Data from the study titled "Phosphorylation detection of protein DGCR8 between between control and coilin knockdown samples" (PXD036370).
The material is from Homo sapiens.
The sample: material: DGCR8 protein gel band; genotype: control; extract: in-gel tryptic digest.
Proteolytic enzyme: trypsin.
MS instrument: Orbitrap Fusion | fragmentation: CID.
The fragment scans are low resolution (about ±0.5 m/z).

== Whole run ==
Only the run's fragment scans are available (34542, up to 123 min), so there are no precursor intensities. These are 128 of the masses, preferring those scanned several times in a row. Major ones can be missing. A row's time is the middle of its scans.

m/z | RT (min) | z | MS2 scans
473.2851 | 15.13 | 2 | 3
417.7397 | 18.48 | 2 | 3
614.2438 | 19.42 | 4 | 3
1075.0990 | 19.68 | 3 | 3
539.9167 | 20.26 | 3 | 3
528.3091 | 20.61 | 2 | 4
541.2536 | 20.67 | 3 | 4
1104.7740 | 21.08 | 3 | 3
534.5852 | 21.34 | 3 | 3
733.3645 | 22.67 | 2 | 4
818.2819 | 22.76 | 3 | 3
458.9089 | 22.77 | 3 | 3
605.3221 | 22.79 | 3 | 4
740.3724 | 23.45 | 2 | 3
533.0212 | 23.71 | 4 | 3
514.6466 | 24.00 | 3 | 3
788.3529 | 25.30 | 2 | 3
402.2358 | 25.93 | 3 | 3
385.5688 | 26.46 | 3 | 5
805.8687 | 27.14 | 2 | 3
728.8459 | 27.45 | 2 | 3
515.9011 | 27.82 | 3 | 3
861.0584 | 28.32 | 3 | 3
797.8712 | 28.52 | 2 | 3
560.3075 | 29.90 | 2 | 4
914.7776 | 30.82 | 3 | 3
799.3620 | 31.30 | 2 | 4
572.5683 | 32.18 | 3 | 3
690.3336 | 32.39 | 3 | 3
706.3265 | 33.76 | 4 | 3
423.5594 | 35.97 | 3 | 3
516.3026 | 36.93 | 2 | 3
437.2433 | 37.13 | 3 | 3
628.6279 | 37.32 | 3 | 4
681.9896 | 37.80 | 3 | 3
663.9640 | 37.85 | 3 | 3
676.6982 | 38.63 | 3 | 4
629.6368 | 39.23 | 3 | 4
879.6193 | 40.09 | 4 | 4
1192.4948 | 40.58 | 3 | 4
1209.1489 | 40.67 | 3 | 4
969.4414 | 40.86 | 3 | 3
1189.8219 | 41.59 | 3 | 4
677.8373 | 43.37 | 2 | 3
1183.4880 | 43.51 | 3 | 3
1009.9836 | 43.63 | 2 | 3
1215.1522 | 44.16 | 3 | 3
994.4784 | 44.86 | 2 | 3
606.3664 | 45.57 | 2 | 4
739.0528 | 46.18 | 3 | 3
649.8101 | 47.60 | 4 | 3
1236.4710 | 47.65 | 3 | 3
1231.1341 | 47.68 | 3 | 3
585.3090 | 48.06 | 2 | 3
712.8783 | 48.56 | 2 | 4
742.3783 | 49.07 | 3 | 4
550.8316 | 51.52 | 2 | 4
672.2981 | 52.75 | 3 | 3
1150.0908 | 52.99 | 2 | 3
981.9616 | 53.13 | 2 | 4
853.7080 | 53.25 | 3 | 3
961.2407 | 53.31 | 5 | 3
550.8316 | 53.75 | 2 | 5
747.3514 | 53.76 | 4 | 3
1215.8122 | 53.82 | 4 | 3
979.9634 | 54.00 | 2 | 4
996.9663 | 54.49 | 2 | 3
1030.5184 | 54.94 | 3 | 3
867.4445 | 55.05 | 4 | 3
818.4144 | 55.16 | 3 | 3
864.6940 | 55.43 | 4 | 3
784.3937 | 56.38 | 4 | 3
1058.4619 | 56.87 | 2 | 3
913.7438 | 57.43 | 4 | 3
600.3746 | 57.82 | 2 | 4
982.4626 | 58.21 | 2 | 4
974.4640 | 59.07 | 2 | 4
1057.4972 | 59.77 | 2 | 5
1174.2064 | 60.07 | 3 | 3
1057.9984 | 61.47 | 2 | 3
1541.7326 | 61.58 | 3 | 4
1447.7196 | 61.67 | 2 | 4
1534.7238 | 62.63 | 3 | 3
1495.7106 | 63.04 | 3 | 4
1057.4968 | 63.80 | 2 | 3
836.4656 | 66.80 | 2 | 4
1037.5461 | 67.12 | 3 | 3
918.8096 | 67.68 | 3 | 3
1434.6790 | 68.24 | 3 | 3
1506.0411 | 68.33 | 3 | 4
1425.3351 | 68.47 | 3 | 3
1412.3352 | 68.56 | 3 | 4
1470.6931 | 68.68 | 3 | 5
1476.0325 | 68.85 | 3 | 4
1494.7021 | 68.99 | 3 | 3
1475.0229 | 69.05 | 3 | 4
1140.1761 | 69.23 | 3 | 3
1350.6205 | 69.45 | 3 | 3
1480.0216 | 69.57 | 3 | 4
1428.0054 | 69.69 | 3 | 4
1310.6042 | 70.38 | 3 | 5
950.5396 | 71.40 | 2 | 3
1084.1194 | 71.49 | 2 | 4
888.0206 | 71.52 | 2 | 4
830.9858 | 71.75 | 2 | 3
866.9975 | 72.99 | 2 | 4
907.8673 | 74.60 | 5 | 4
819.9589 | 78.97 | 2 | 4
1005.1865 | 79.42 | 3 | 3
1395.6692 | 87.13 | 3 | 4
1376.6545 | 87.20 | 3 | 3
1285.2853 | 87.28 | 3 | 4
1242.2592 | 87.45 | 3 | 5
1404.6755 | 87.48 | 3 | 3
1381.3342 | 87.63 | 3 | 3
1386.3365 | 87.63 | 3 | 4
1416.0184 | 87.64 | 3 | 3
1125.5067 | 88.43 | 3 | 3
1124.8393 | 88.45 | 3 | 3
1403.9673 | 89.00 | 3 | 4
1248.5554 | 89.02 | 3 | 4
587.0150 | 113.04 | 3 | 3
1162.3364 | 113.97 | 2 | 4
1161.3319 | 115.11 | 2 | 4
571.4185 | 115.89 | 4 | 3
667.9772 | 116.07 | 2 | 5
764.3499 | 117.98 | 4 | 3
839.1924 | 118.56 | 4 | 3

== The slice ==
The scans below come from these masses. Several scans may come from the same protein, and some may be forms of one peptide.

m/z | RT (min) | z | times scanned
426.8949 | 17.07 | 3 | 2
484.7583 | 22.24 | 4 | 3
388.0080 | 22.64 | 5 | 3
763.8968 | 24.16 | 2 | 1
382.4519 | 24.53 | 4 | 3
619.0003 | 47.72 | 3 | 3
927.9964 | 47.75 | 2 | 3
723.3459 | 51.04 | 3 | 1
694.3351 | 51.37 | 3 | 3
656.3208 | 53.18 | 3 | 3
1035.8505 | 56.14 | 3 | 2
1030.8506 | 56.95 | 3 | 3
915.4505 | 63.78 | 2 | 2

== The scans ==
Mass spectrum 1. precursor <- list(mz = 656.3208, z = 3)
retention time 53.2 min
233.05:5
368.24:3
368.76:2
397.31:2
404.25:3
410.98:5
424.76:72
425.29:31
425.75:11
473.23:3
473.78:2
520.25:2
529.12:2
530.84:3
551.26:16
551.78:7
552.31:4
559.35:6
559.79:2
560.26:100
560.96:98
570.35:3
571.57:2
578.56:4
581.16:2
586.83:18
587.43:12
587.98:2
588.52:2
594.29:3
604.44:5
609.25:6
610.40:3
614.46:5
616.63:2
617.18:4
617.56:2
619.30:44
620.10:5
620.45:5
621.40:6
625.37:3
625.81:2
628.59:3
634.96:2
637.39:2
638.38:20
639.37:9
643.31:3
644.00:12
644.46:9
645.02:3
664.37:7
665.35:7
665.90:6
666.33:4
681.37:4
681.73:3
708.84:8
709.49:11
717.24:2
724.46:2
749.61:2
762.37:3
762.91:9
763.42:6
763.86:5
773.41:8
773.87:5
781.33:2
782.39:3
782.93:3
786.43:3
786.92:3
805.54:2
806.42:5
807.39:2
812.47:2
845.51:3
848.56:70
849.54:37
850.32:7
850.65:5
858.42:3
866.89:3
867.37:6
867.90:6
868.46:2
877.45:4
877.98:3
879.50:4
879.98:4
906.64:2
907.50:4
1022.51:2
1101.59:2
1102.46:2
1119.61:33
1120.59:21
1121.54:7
Marked peaks:
mz,ion
560.26,y9²⁺
424.76,b8²⁺
848.56,b8
849.54,b8 13C
1119.61,y9
1120.59,y9 13C
638.38,b6
551.26,y4
639.37,b6 13C
664.37,y5
907.50,y7
877.45,y15²⁺
404.25,y3
1022.51,y8
Top candidate: GRPPTEPLPDGWIM[+15.9949]TFH
Probability: 99%
Source protein: Microprocessor complex subunit DGCR8 (DGCR8, Q8WYQ5)

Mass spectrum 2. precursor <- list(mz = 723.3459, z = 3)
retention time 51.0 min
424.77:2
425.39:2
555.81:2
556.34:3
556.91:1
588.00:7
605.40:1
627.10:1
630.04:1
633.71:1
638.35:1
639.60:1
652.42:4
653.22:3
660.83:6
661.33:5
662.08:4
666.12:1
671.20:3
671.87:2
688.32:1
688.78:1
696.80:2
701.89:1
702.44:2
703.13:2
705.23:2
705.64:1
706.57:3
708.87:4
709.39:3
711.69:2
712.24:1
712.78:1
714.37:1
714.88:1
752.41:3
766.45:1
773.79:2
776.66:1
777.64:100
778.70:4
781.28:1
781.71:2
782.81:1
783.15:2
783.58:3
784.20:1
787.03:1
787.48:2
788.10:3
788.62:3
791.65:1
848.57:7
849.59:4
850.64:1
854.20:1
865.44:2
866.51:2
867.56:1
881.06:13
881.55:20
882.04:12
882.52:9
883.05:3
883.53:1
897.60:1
Relative to scan 1, this peptide measures about 201.08 Da heavier. The peaks in common include that scan's b8. Moved by the same mass, divided by the ion's charge: that scan's y4 to 752.41 (y6 here), y9²⁺ to 660.83 (y11²⁺ here).
Marked peaks:
mz,ion
881.06,y15²⁺
848.57,b8
660.83,y11²⁺
849.59,b8 13C
752.41,y6
Top candidate: GRPPTEPLPDGWIM[+15.9949]TFHNS
Probability: 65%
Source protein: Microprocessor complex subunit DGCR8 (DGCR8, Q8WYQ5), if the peptide is right

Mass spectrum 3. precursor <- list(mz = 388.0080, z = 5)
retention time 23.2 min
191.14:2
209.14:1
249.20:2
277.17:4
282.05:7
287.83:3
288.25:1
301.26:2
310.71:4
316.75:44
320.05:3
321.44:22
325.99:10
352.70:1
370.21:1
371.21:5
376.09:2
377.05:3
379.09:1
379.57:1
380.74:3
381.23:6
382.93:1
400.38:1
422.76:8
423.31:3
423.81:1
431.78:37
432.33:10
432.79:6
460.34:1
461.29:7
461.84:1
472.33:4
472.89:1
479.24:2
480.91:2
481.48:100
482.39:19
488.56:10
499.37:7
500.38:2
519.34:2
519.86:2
Marked peaks:
mz,ion
481.48,y7²⁺
431.78,b8²⁺
325.99,b9³⁺
488.56,b9²⁺
422.76,b8-H2O²⁺
381.23,b3
Top candidate: KHDPPLSSIPC[+57.0215]LH[+15.9949]YKK
Probability: 30%
Source protein: Microprocessor complex subunit DGCR8 (DGCR8, Q8WYQ5), if the peptide is right

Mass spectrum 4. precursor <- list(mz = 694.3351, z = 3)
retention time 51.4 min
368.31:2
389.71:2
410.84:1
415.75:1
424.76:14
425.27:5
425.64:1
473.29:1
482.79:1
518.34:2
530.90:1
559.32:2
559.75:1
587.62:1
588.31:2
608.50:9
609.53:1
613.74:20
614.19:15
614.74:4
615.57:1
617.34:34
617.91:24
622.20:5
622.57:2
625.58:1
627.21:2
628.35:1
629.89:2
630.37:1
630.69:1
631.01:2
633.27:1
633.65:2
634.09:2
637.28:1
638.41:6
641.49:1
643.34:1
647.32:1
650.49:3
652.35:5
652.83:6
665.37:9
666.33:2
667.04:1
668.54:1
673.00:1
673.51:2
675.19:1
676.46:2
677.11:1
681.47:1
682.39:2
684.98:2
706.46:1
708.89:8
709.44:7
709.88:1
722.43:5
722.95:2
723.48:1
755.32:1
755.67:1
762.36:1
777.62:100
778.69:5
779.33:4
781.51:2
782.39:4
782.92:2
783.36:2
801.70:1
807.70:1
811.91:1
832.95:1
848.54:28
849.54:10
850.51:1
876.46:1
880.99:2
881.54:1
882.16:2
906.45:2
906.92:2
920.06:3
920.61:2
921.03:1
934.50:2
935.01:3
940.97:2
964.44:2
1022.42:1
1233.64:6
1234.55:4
Compared with scan 1, the neutral mass is about 114.04 Da heavier. The peaks in common include scan 1's b6, b8 and b8²⁺. Moved by the same mass, divided by the ion's charge: that scan's y3 to 518.34 (y4 here), y4 to 665.37 (y5 here), y9 to 1233.64 (y10 here), y9²⁺ to 617.34 (y10²⁺ here), y15²⁺ to 934.50 (y16²⁺ here).
Marked peaks:
mz,ion
617.34,y10²⁺
848.54,b8
424.76,b8²⁺
849.54,b8 13C
608.50,y10-H2O²⁺
665.37,y5
708.89,b13²⁺
1233.64,y10
638.41,b6
652.35,b12²⁺
722.43,y12²⁺
1234.55,y10 13C
782.39,b14²⁺
934.50,y16²⁺
518.34,y4
906.45,b16²⁺
666.33,y5 13C
Top candidate: GRPPTEPLPDGWIM[+15.9949]TFHN
Probability: 99%
Source protein: Microprocessor complex subunit DGCR8 (DGCR8, Q8WYQ5)

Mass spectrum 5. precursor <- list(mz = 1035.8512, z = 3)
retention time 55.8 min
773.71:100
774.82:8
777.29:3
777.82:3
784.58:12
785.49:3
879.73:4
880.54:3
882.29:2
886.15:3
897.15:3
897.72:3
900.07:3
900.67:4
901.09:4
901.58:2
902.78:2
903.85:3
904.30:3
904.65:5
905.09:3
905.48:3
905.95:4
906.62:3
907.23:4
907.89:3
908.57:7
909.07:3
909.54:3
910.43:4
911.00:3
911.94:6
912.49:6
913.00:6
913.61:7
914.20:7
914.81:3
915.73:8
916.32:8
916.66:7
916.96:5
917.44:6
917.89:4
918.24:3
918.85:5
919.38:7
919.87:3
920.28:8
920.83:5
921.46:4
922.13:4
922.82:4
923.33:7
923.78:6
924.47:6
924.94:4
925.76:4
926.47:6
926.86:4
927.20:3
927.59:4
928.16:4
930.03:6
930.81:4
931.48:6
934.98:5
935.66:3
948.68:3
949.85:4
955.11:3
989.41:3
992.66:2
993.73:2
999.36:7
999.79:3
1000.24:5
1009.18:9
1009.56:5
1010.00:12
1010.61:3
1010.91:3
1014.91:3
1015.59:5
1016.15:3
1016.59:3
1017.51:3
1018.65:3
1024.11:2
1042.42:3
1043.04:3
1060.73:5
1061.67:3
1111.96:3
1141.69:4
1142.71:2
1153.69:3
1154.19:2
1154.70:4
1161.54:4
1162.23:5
Marked peaks: no assignments
Top candidate: no peptide assigned

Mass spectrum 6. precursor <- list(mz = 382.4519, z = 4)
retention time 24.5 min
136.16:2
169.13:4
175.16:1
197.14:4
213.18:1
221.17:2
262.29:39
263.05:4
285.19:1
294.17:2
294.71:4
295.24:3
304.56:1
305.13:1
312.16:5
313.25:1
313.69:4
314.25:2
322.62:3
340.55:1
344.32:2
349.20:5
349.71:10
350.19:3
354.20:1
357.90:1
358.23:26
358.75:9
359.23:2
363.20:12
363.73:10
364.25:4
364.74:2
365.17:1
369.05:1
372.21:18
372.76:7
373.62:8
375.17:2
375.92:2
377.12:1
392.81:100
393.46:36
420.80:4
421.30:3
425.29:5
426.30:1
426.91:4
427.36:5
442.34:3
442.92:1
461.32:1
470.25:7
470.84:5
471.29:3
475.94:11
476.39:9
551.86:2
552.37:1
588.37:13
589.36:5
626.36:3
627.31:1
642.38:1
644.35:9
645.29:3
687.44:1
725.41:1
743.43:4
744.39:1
Marked peaks:
mz,ion
392.81,y6²⁺
262.29,y6³⁺
358.23,a3
372.21,b7²⁺
588.37,y4
363.20,b7-H2O²⁺
475.94,y12³⁺
644.35,b6
312.16,y2
589.36,y4 13C
425.29,y3
743.43,b7
420.80,b8²⁺
645.29,b6 13C
442.34,y7²⁺
551.86,b10²⁺
744.39,b7 13C
426.30,y3 13C
Top candidate: TFHNSGVPVYLHR
Probability: 99%
Source protein: Microprocessor complex subunit DGCR8 (DGCR8, Q8WYQ5)

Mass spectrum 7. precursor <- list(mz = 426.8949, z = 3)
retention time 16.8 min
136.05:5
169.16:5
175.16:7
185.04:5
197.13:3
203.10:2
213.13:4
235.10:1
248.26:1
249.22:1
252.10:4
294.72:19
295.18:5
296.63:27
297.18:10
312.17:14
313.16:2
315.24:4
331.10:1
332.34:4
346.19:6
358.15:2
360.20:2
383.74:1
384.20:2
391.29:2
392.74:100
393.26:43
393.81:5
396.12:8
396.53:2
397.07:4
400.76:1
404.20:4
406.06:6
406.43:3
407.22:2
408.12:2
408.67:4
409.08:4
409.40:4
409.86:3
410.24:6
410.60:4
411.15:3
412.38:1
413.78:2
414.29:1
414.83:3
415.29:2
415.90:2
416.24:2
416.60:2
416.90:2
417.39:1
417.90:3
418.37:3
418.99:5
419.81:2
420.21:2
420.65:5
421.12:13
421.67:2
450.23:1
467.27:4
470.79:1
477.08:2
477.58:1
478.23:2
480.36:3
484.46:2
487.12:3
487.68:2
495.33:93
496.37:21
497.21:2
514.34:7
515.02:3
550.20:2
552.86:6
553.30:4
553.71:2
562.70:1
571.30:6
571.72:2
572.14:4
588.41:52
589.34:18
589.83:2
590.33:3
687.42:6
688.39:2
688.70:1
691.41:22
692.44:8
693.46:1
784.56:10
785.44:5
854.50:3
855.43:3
Compared with scan 6, this peptide measures about 248.12 Da lighter. The peaks in common include that scan's y2, y4 and y6²⁺. Moved by the same mass, divided by the ion's charge: that scan's b6 to 396.12 (b4 here), b7 to 495.33 (b5 here), b8²⁺ to 296.63 (b6²⁺ here).
Marked peaks:
mz,ion
392.74,y6²⁺
495.33,b5
588.41,y4
296.63,b6²⁺
691.41,b7
496.37,b5 13C
294.72,y4²⁺
589.34,y4 13C
312.17,y2
421.12,precursor-H2O³⁺
784.56,y6
692.44,b7 13C
396.12,b4
175.16,y1
514.34,y9²⁺
552.86,b10²⁺
687.42,y5
785.44,y6 13C
136.05,immonium Y
252.10,b2
854.50,b8
688.39,y5 13C
Top candidate: HNSGVPVYLHR
Probability: 99%
Source protein: Microprocessor complex subunit DGCR8 (DGCR8, Q8WYQ5)

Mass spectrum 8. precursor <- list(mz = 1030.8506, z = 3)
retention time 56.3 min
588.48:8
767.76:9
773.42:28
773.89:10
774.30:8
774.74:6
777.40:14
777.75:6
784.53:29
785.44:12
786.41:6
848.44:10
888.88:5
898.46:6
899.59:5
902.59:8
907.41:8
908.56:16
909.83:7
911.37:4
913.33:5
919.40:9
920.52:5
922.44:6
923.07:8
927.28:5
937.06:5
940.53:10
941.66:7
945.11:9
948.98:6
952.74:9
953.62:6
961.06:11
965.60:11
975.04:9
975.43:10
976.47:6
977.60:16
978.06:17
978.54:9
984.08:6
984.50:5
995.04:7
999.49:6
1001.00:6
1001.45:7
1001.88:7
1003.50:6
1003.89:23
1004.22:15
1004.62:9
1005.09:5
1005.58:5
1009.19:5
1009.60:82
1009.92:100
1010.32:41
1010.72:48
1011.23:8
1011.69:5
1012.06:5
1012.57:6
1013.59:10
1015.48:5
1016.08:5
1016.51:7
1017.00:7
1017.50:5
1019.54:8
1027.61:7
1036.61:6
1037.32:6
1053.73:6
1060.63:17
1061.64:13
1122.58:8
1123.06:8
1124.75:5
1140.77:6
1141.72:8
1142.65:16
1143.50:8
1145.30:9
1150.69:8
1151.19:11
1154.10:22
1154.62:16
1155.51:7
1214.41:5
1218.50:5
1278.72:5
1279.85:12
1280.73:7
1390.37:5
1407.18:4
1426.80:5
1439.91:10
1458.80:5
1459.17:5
Against scan 7, this peptide measures about 1811.87 Da heavier. The peaks in common include that scan's y4 and y6. Shifted by that mass, divided by the ion's charge: that scan's b10²⁺ to 1458.80 (b26²⁺ here).
Marked peaks:
mz,ion
1009.60,y9-H2O
784.53,y6
773.42,b14-H2O²⁺
1154.10,b21²⁺
1060.63,b10
1142.65,y10
1061.64,b10 13C
785.44,y6 13C
1279.85,y11
848.44,b8
940.53,y8
975.43,b17²⁺
1145.30,b21-H2O²⁺
1143.50,y10 13C
588.48,y4
941.66,y8 13C
1027.61,y9
1280.73,y11 13C
1458.80,b26²⁺
1016.08,y17²⁺
1426.80,y12
Top candidate: GRPPTEPLPDGWIM[+15.9949]TFHN[+0.9840]SGVPVYLHR
Probability: 55%
Other candidates: GRPPTEPLPDGWIM[+15.9949]TFHNSGVPVYLHR via the M+1 peak 10%; GRPPTEPLPDGWIMTFH[+15.9949]N[+0.9840]SGVPVYLHR 10%; GRPPTEPLPDGW[+15.9949]IMTFHN[+0.9840]SGVPVYLHR 5%
Source protein: Microprocessor complex subunit DGCR8 (DGCR8, Q8WYQ5), if the peptide is right

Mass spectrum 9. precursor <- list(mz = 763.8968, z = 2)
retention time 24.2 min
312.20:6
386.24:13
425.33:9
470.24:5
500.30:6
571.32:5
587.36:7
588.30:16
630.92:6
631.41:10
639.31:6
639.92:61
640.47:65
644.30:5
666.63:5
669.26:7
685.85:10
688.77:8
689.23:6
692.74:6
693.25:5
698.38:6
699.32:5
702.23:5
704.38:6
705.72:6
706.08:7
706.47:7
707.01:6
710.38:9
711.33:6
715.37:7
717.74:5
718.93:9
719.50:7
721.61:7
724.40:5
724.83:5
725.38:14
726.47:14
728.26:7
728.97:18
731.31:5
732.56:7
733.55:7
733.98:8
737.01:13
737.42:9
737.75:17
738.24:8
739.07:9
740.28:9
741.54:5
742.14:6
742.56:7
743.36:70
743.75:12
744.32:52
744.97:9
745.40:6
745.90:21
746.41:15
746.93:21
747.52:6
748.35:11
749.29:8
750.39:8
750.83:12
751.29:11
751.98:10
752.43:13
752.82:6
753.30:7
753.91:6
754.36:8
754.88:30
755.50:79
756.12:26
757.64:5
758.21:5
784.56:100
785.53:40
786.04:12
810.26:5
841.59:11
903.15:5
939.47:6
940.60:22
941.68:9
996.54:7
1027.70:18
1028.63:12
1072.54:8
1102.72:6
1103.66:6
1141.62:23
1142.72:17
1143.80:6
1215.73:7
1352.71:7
Same neutral mass as scan 6, at another charge and at about the same time. Shared peaks include that scan's b6, b7, y2, y3 and y4.
Marked peaks:
mz,ion
784.56,y6
743.36,b7
639.92,y11²⁺
785.53,y6 13C
754.88,precursor-H2O²⁺
1141.62,y10
940.60,y8
1027.70,y9
1142.72,y10 13C
588.30,y4
725.38,b7-H2O
386.24,b3
1028.63,y9 13C
941.68,y8 13C
425.33,y3
587.36,b5
1352.71,b12
1215.73,b11
715.37,a7
1102.72,b10
500.30,b4
312.20,y2
939.47,b9
644.30,b6
Top candidate: TFHNSGVPVYLHR
Probability: 99%
Source protein: Microprocessor complex subunit DGCR8 (DGCR8, Q8WYQ5)

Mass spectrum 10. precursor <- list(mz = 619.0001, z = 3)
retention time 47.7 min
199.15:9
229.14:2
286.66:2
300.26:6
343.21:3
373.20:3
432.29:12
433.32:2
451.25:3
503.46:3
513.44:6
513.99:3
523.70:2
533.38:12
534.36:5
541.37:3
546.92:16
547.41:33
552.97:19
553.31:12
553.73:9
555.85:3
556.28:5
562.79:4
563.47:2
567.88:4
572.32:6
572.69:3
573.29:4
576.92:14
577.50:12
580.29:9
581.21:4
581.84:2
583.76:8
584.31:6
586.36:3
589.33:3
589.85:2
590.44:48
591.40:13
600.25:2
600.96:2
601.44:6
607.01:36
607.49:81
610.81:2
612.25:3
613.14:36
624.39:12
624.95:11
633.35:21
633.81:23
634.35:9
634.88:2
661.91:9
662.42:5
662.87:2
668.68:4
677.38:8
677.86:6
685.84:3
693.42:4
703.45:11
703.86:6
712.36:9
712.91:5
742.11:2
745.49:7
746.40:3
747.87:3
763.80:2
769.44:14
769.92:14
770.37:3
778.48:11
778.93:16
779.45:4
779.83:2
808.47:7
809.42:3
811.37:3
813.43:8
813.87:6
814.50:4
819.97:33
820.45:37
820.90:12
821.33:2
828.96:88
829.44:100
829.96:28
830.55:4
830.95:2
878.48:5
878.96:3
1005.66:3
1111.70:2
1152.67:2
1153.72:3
Marked peaks:
mz,ion
828.96,y14²⁺
590.44,y6
613.14,precursor-H2O³⁺
819.97,y14-H2O²⁺
633.35,b10²⁺
576.92,b9²⁺
769.44,y13-H2O²⁺
591.40,y6 13C
432.29,y4
553.31,y14³⁺
624.39,b10-H2O²⁺
533.38,y5
703.45,y7
778.48,y13²⁺
199.15,b2
712.36,b12²⁺
661.91,b11²⁺
677.38,y12²⁺
745.49,b6
300.26,b3
878.48,y15²⁺
534.36,y5 13C
555.85,y10²⁺
1005.66,b8
746.40,b6 13C
589.33,b5
503.46,b8²⁺
433.32,y4 13C
1152.67,b9
Top candidate: VVTW[+15.9949]SRPYFLGTGSIR
Probability: 90%
Source protein: Microprocessor complex subunit DGCR8 (DGCR8, Q8WYQ5)

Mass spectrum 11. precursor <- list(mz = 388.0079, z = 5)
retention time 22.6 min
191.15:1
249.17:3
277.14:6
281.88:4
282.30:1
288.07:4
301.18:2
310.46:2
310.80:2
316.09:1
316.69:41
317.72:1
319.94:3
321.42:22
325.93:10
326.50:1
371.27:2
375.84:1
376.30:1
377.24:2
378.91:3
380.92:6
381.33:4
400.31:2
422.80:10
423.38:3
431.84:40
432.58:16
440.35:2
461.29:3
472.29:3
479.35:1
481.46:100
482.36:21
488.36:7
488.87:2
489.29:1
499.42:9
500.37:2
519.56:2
Marked peaks: no assignments
Top candidate: not identified

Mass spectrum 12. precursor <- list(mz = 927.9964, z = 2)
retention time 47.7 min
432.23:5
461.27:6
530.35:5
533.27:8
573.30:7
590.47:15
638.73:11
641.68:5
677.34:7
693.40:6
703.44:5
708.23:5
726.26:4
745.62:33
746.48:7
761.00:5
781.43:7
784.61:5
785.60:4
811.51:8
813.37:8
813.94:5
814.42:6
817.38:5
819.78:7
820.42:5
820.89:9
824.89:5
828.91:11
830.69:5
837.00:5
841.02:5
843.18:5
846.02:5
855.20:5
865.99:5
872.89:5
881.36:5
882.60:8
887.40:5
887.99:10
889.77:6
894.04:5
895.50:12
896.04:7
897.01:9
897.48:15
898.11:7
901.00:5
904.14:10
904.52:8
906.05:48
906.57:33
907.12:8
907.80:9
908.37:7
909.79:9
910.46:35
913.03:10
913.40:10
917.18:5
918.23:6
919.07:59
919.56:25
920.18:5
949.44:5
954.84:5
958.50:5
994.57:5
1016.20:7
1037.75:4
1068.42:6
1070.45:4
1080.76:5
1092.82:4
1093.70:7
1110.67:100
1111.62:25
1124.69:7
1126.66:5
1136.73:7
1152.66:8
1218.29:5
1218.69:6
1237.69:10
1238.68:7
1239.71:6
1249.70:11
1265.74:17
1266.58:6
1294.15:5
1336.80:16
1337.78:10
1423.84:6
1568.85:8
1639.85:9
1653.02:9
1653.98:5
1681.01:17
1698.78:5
The same neutral mass as scan 10, at another charge and at about the same time. Shared peaks include scan 10's b6, b9, y4, y5, y6, y7 and y14²⁺.
Marked peaks:
mz,ion
1110.67,y10
919.07,precursor-H2O²⁺
745.62,b6
1111.62,y10 13C
1265.74,b10
1681.01,b15
1336.80,y12-NH3
590.47,y6
828.91,y14²⁺
1249.70,y11-NH3
1337.78,y12-NH3 13C
1639.85,y14-NH3
1653.02,a15
533.27,y5
1152.66,b9
1124.69,a9
1093.70,y10-NH3
746.48,b6 13C
1423.84,b12
1266.58,b10 13C
703.44,y7
432.23,y4
Top candidate: VVTW[+15.9949]SRPYFLGTGSIR
Probability: 70%
Source protein: Microprocessor complex subunit DGCR8 (DGCR8, Q8WYQ5), if the peptide is right

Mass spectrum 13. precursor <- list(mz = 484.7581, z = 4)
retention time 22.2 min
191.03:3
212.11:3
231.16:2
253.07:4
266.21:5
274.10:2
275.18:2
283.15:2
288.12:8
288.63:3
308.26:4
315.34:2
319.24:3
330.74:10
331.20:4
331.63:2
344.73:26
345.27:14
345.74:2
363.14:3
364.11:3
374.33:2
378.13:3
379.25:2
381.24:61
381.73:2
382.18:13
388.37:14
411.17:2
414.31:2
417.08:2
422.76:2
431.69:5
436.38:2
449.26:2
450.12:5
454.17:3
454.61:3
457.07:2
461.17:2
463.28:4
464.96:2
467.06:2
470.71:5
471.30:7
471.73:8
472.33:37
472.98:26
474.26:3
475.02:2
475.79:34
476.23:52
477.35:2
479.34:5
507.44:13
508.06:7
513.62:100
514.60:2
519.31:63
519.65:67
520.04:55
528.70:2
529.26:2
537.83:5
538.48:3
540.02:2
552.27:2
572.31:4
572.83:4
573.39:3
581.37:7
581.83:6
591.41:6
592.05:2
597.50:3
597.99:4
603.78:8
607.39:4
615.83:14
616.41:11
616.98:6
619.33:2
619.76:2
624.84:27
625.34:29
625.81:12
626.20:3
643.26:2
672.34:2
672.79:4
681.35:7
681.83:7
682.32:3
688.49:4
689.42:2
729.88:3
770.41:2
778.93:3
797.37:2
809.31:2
Marked peaks: no assignments
Top candidate: not identified

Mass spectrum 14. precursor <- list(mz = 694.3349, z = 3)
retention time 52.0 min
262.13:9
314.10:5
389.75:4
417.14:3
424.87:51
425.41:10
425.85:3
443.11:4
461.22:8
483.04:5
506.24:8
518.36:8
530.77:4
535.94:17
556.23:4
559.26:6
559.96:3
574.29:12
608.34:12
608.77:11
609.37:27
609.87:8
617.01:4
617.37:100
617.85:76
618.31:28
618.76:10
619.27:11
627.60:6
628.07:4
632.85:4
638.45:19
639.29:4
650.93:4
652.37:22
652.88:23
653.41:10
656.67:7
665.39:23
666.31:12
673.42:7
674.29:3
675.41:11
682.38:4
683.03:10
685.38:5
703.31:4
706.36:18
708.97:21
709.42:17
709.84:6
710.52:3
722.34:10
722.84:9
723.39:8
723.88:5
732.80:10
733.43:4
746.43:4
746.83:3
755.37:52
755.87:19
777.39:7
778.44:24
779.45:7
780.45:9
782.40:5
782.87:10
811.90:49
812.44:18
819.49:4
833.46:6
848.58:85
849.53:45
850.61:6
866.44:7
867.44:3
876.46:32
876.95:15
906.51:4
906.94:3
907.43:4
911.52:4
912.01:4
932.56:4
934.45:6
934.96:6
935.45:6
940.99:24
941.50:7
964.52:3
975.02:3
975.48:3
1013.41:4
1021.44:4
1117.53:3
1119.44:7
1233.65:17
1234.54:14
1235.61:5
The same precursor as scan 4. Recurring here: that scan's b13²⁺, b14²⁺, b16²⁺, y4, y5, y10, y10²⁺ and y12²⁺.
Marked peaks:
mz,ion
617.37,y10²⁺
848.58,b8
424.87,b8²⁺
849.53,b8 13C
778.44,y6
665.39,y5
652.37,b12²⁺
708.97,b13²⁺
638.45,b6
1233.65,y10
1234.54,y10 13C
666.31,y5 13C
608.34,y10-H2O²⁺
722.34,y12²⁺
782.87,b14²⁺
518.36,y4
779.45,y6 13C
906.51,b16²⁺
639.29,b6 13C
975.02,b17²⁺
964.52,y7
Top candidate: GRPPTEPLPDGWIM[+15.9949]TFHN
Probability: 99%
Source protein: Microprocessor complex subunit DGCR8 (DGCR8, Q8WYQ5)

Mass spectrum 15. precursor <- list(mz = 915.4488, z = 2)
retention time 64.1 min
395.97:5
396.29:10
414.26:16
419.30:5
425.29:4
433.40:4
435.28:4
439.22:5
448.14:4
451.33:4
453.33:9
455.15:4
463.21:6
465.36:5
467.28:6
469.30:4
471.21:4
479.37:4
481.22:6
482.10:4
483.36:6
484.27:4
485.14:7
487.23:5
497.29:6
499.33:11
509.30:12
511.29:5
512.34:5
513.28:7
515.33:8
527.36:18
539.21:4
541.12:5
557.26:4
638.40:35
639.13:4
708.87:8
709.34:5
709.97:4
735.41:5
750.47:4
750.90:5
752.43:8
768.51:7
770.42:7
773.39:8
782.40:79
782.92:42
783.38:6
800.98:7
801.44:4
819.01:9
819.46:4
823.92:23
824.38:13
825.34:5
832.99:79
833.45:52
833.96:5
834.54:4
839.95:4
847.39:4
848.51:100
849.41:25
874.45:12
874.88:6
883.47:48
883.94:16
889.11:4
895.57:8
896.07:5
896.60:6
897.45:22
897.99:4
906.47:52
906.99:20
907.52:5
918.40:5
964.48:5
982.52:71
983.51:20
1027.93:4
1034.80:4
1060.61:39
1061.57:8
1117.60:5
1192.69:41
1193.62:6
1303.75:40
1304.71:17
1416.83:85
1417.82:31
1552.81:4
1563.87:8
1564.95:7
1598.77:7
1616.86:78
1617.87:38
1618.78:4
Against scan 1, this peptide measures about 137.06 Da lighter. Recurring here: that scan's b6 and b8. Moved by the same mass: scan 1's y4 to 414.26 (y3 here), y5 to 527.36 (y4 here), y7 to 770.42 (y6 here), y9 to 982.52 (y8 here).
Marked peaks:
mz,ion
848.51,b8
1416.83,b13
782.40,b14²⁺
832.99,b15²⁺
1616.86,y14
982.52,y8
906.47,precursor-H2O²⁺
1192.69,y10
1303.75,b12
1060.61,b10
1617.87,y14 13C
638.40,b6
1417.82,b13 13C
849.41,b8 13C
983.51,y8 13C
527.36,y4
1304.71,b12 13C
414.26,y3
509.30,b5 or y4-H2O
396.29,y3-H2O
708.87,b13²⁺
752.43,y6-H2O
1061.57,b10 13C
1563.87,b14
1564.95,b14 13C
1598.77,y14-H2O
770.42,y6
1193.62,y10 13C
1117.60,b11
964.48,y8-H2O
735.41,b7
Top candidate: GRPPTEPLPDGWIM[+15.9949]TF
Probability: 99%
Source protein: Microprocessor complex subunit DGCR8 (DGCR8, Q8WYQ5)

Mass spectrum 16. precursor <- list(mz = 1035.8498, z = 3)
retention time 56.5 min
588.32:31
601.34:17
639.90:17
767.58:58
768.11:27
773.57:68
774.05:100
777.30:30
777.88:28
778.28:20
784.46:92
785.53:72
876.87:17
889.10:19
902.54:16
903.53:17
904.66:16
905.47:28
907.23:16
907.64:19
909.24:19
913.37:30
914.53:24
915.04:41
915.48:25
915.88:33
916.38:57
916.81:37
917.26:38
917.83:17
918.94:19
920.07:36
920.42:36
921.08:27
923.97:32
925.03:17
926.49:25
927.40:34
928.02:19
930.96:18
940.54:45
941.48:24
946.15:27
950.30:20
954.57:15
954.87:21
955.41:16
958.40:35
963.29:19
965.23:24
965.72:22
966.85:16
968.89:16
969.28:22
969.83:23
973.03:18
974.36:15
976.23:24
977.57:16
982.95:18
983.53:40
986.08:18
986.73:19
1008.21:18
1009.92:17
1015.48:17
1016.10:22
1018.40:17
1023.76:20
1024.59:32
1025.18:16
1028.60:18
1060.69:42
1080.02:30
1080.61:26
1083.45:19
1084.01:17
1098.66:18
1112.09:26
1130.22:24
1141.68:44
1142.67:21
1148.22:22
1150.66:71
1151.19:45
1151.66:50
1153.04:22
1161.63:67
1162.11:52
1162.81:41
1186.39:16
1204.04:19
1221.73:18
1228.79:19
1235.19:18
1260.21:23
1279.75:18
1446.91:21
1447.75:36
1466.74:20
Marked peaks:
mz,ion
784.46,y6
1161.63,b21²⁺
940.54,y8
1141.68,y10
1060.69,b10
588.32,y4
1112.09,b20²⁺
941.48,y8 13C
1446.91,y25²⁺
1142.67,y10 13C
1023.76,y17²⁺
1083.45,b19²⁺
982.95,b17²⁺
1186.39,y20²⁺
Top candidate: GRPPTEPLPDGWIM[+31.9898]TFHNSGVPVYLHR
Probability: 30%
Other candidates: GRPPTEPLPDGW[+31.9898]IMTFHNSGVPVYLHR 5%
The site of the modification is ambiguous.
Source protein: Microprocessor complex subunit DGCR8 (DGCR8, Q8WYQ5), if the peptide is right

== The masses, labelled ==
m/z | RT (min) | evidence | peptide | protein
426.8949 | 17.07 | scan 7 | HNSGVPVYLHR | DGCR8
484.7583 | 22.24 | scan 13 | unknown | -
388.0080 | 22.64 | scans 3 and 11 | KHDPPLSSIPC[+57.0215]LH[+15.9949]YKK (only a guess) | DGCR8, if the peptide is right
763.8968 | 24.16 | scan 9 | TFHNSGVPVYLHR | DGCR8
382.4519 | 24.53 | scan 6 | TFHNSGVPVYLHR | DGCR8
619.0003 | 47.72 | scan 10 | VVTW[+15.9949]SRPYFLGTGSIR | DGCR8
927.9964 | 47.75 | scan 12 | VVTW[+15.9949]SRPYFLGTGSIR (uncertain) | DGCR8, if the peptide is right
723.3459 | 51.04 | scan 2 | GRPPTEPLPDGWIM[+15.9949]TFHNS (uncertain) | DGCR8, if the peptide is right
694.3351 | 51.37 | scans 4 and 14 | GRPPTEPLPDGWIM[+15.9949]TFHN | DGCR8
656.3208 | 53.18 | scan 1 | GRPPTEPLPDGWIM[+15.9949]TFH | DGCR8
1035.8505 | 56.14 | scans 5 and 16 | GRPPTEPLPDGWIM[+31.9898]TFHNSGVPVYLHR (only a guess) | DGCR8, if the peptide is right
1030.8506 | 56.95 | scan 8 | GRPPTEPLPDGWIM[+15.9949]TFHN[+0.9840]SGVPVYLHR (uncertain) | DGCR8, if the peptide is right
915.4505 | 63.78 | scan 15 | GRPPTEPLPDGWIM[+15.9949]TF | DGCR8

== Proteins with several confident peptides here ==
- Scans 1, 4, 6, 7, 9, 10, 14 and 15: 6 peptides of Microprocessor complex subunit DGCR8 (DGCR8, Q8WYQ5). These scans cover residues 296-322 and 326-341 of its 773 residues. Scans 2, 3, 8, 12 and 16 may belong here too.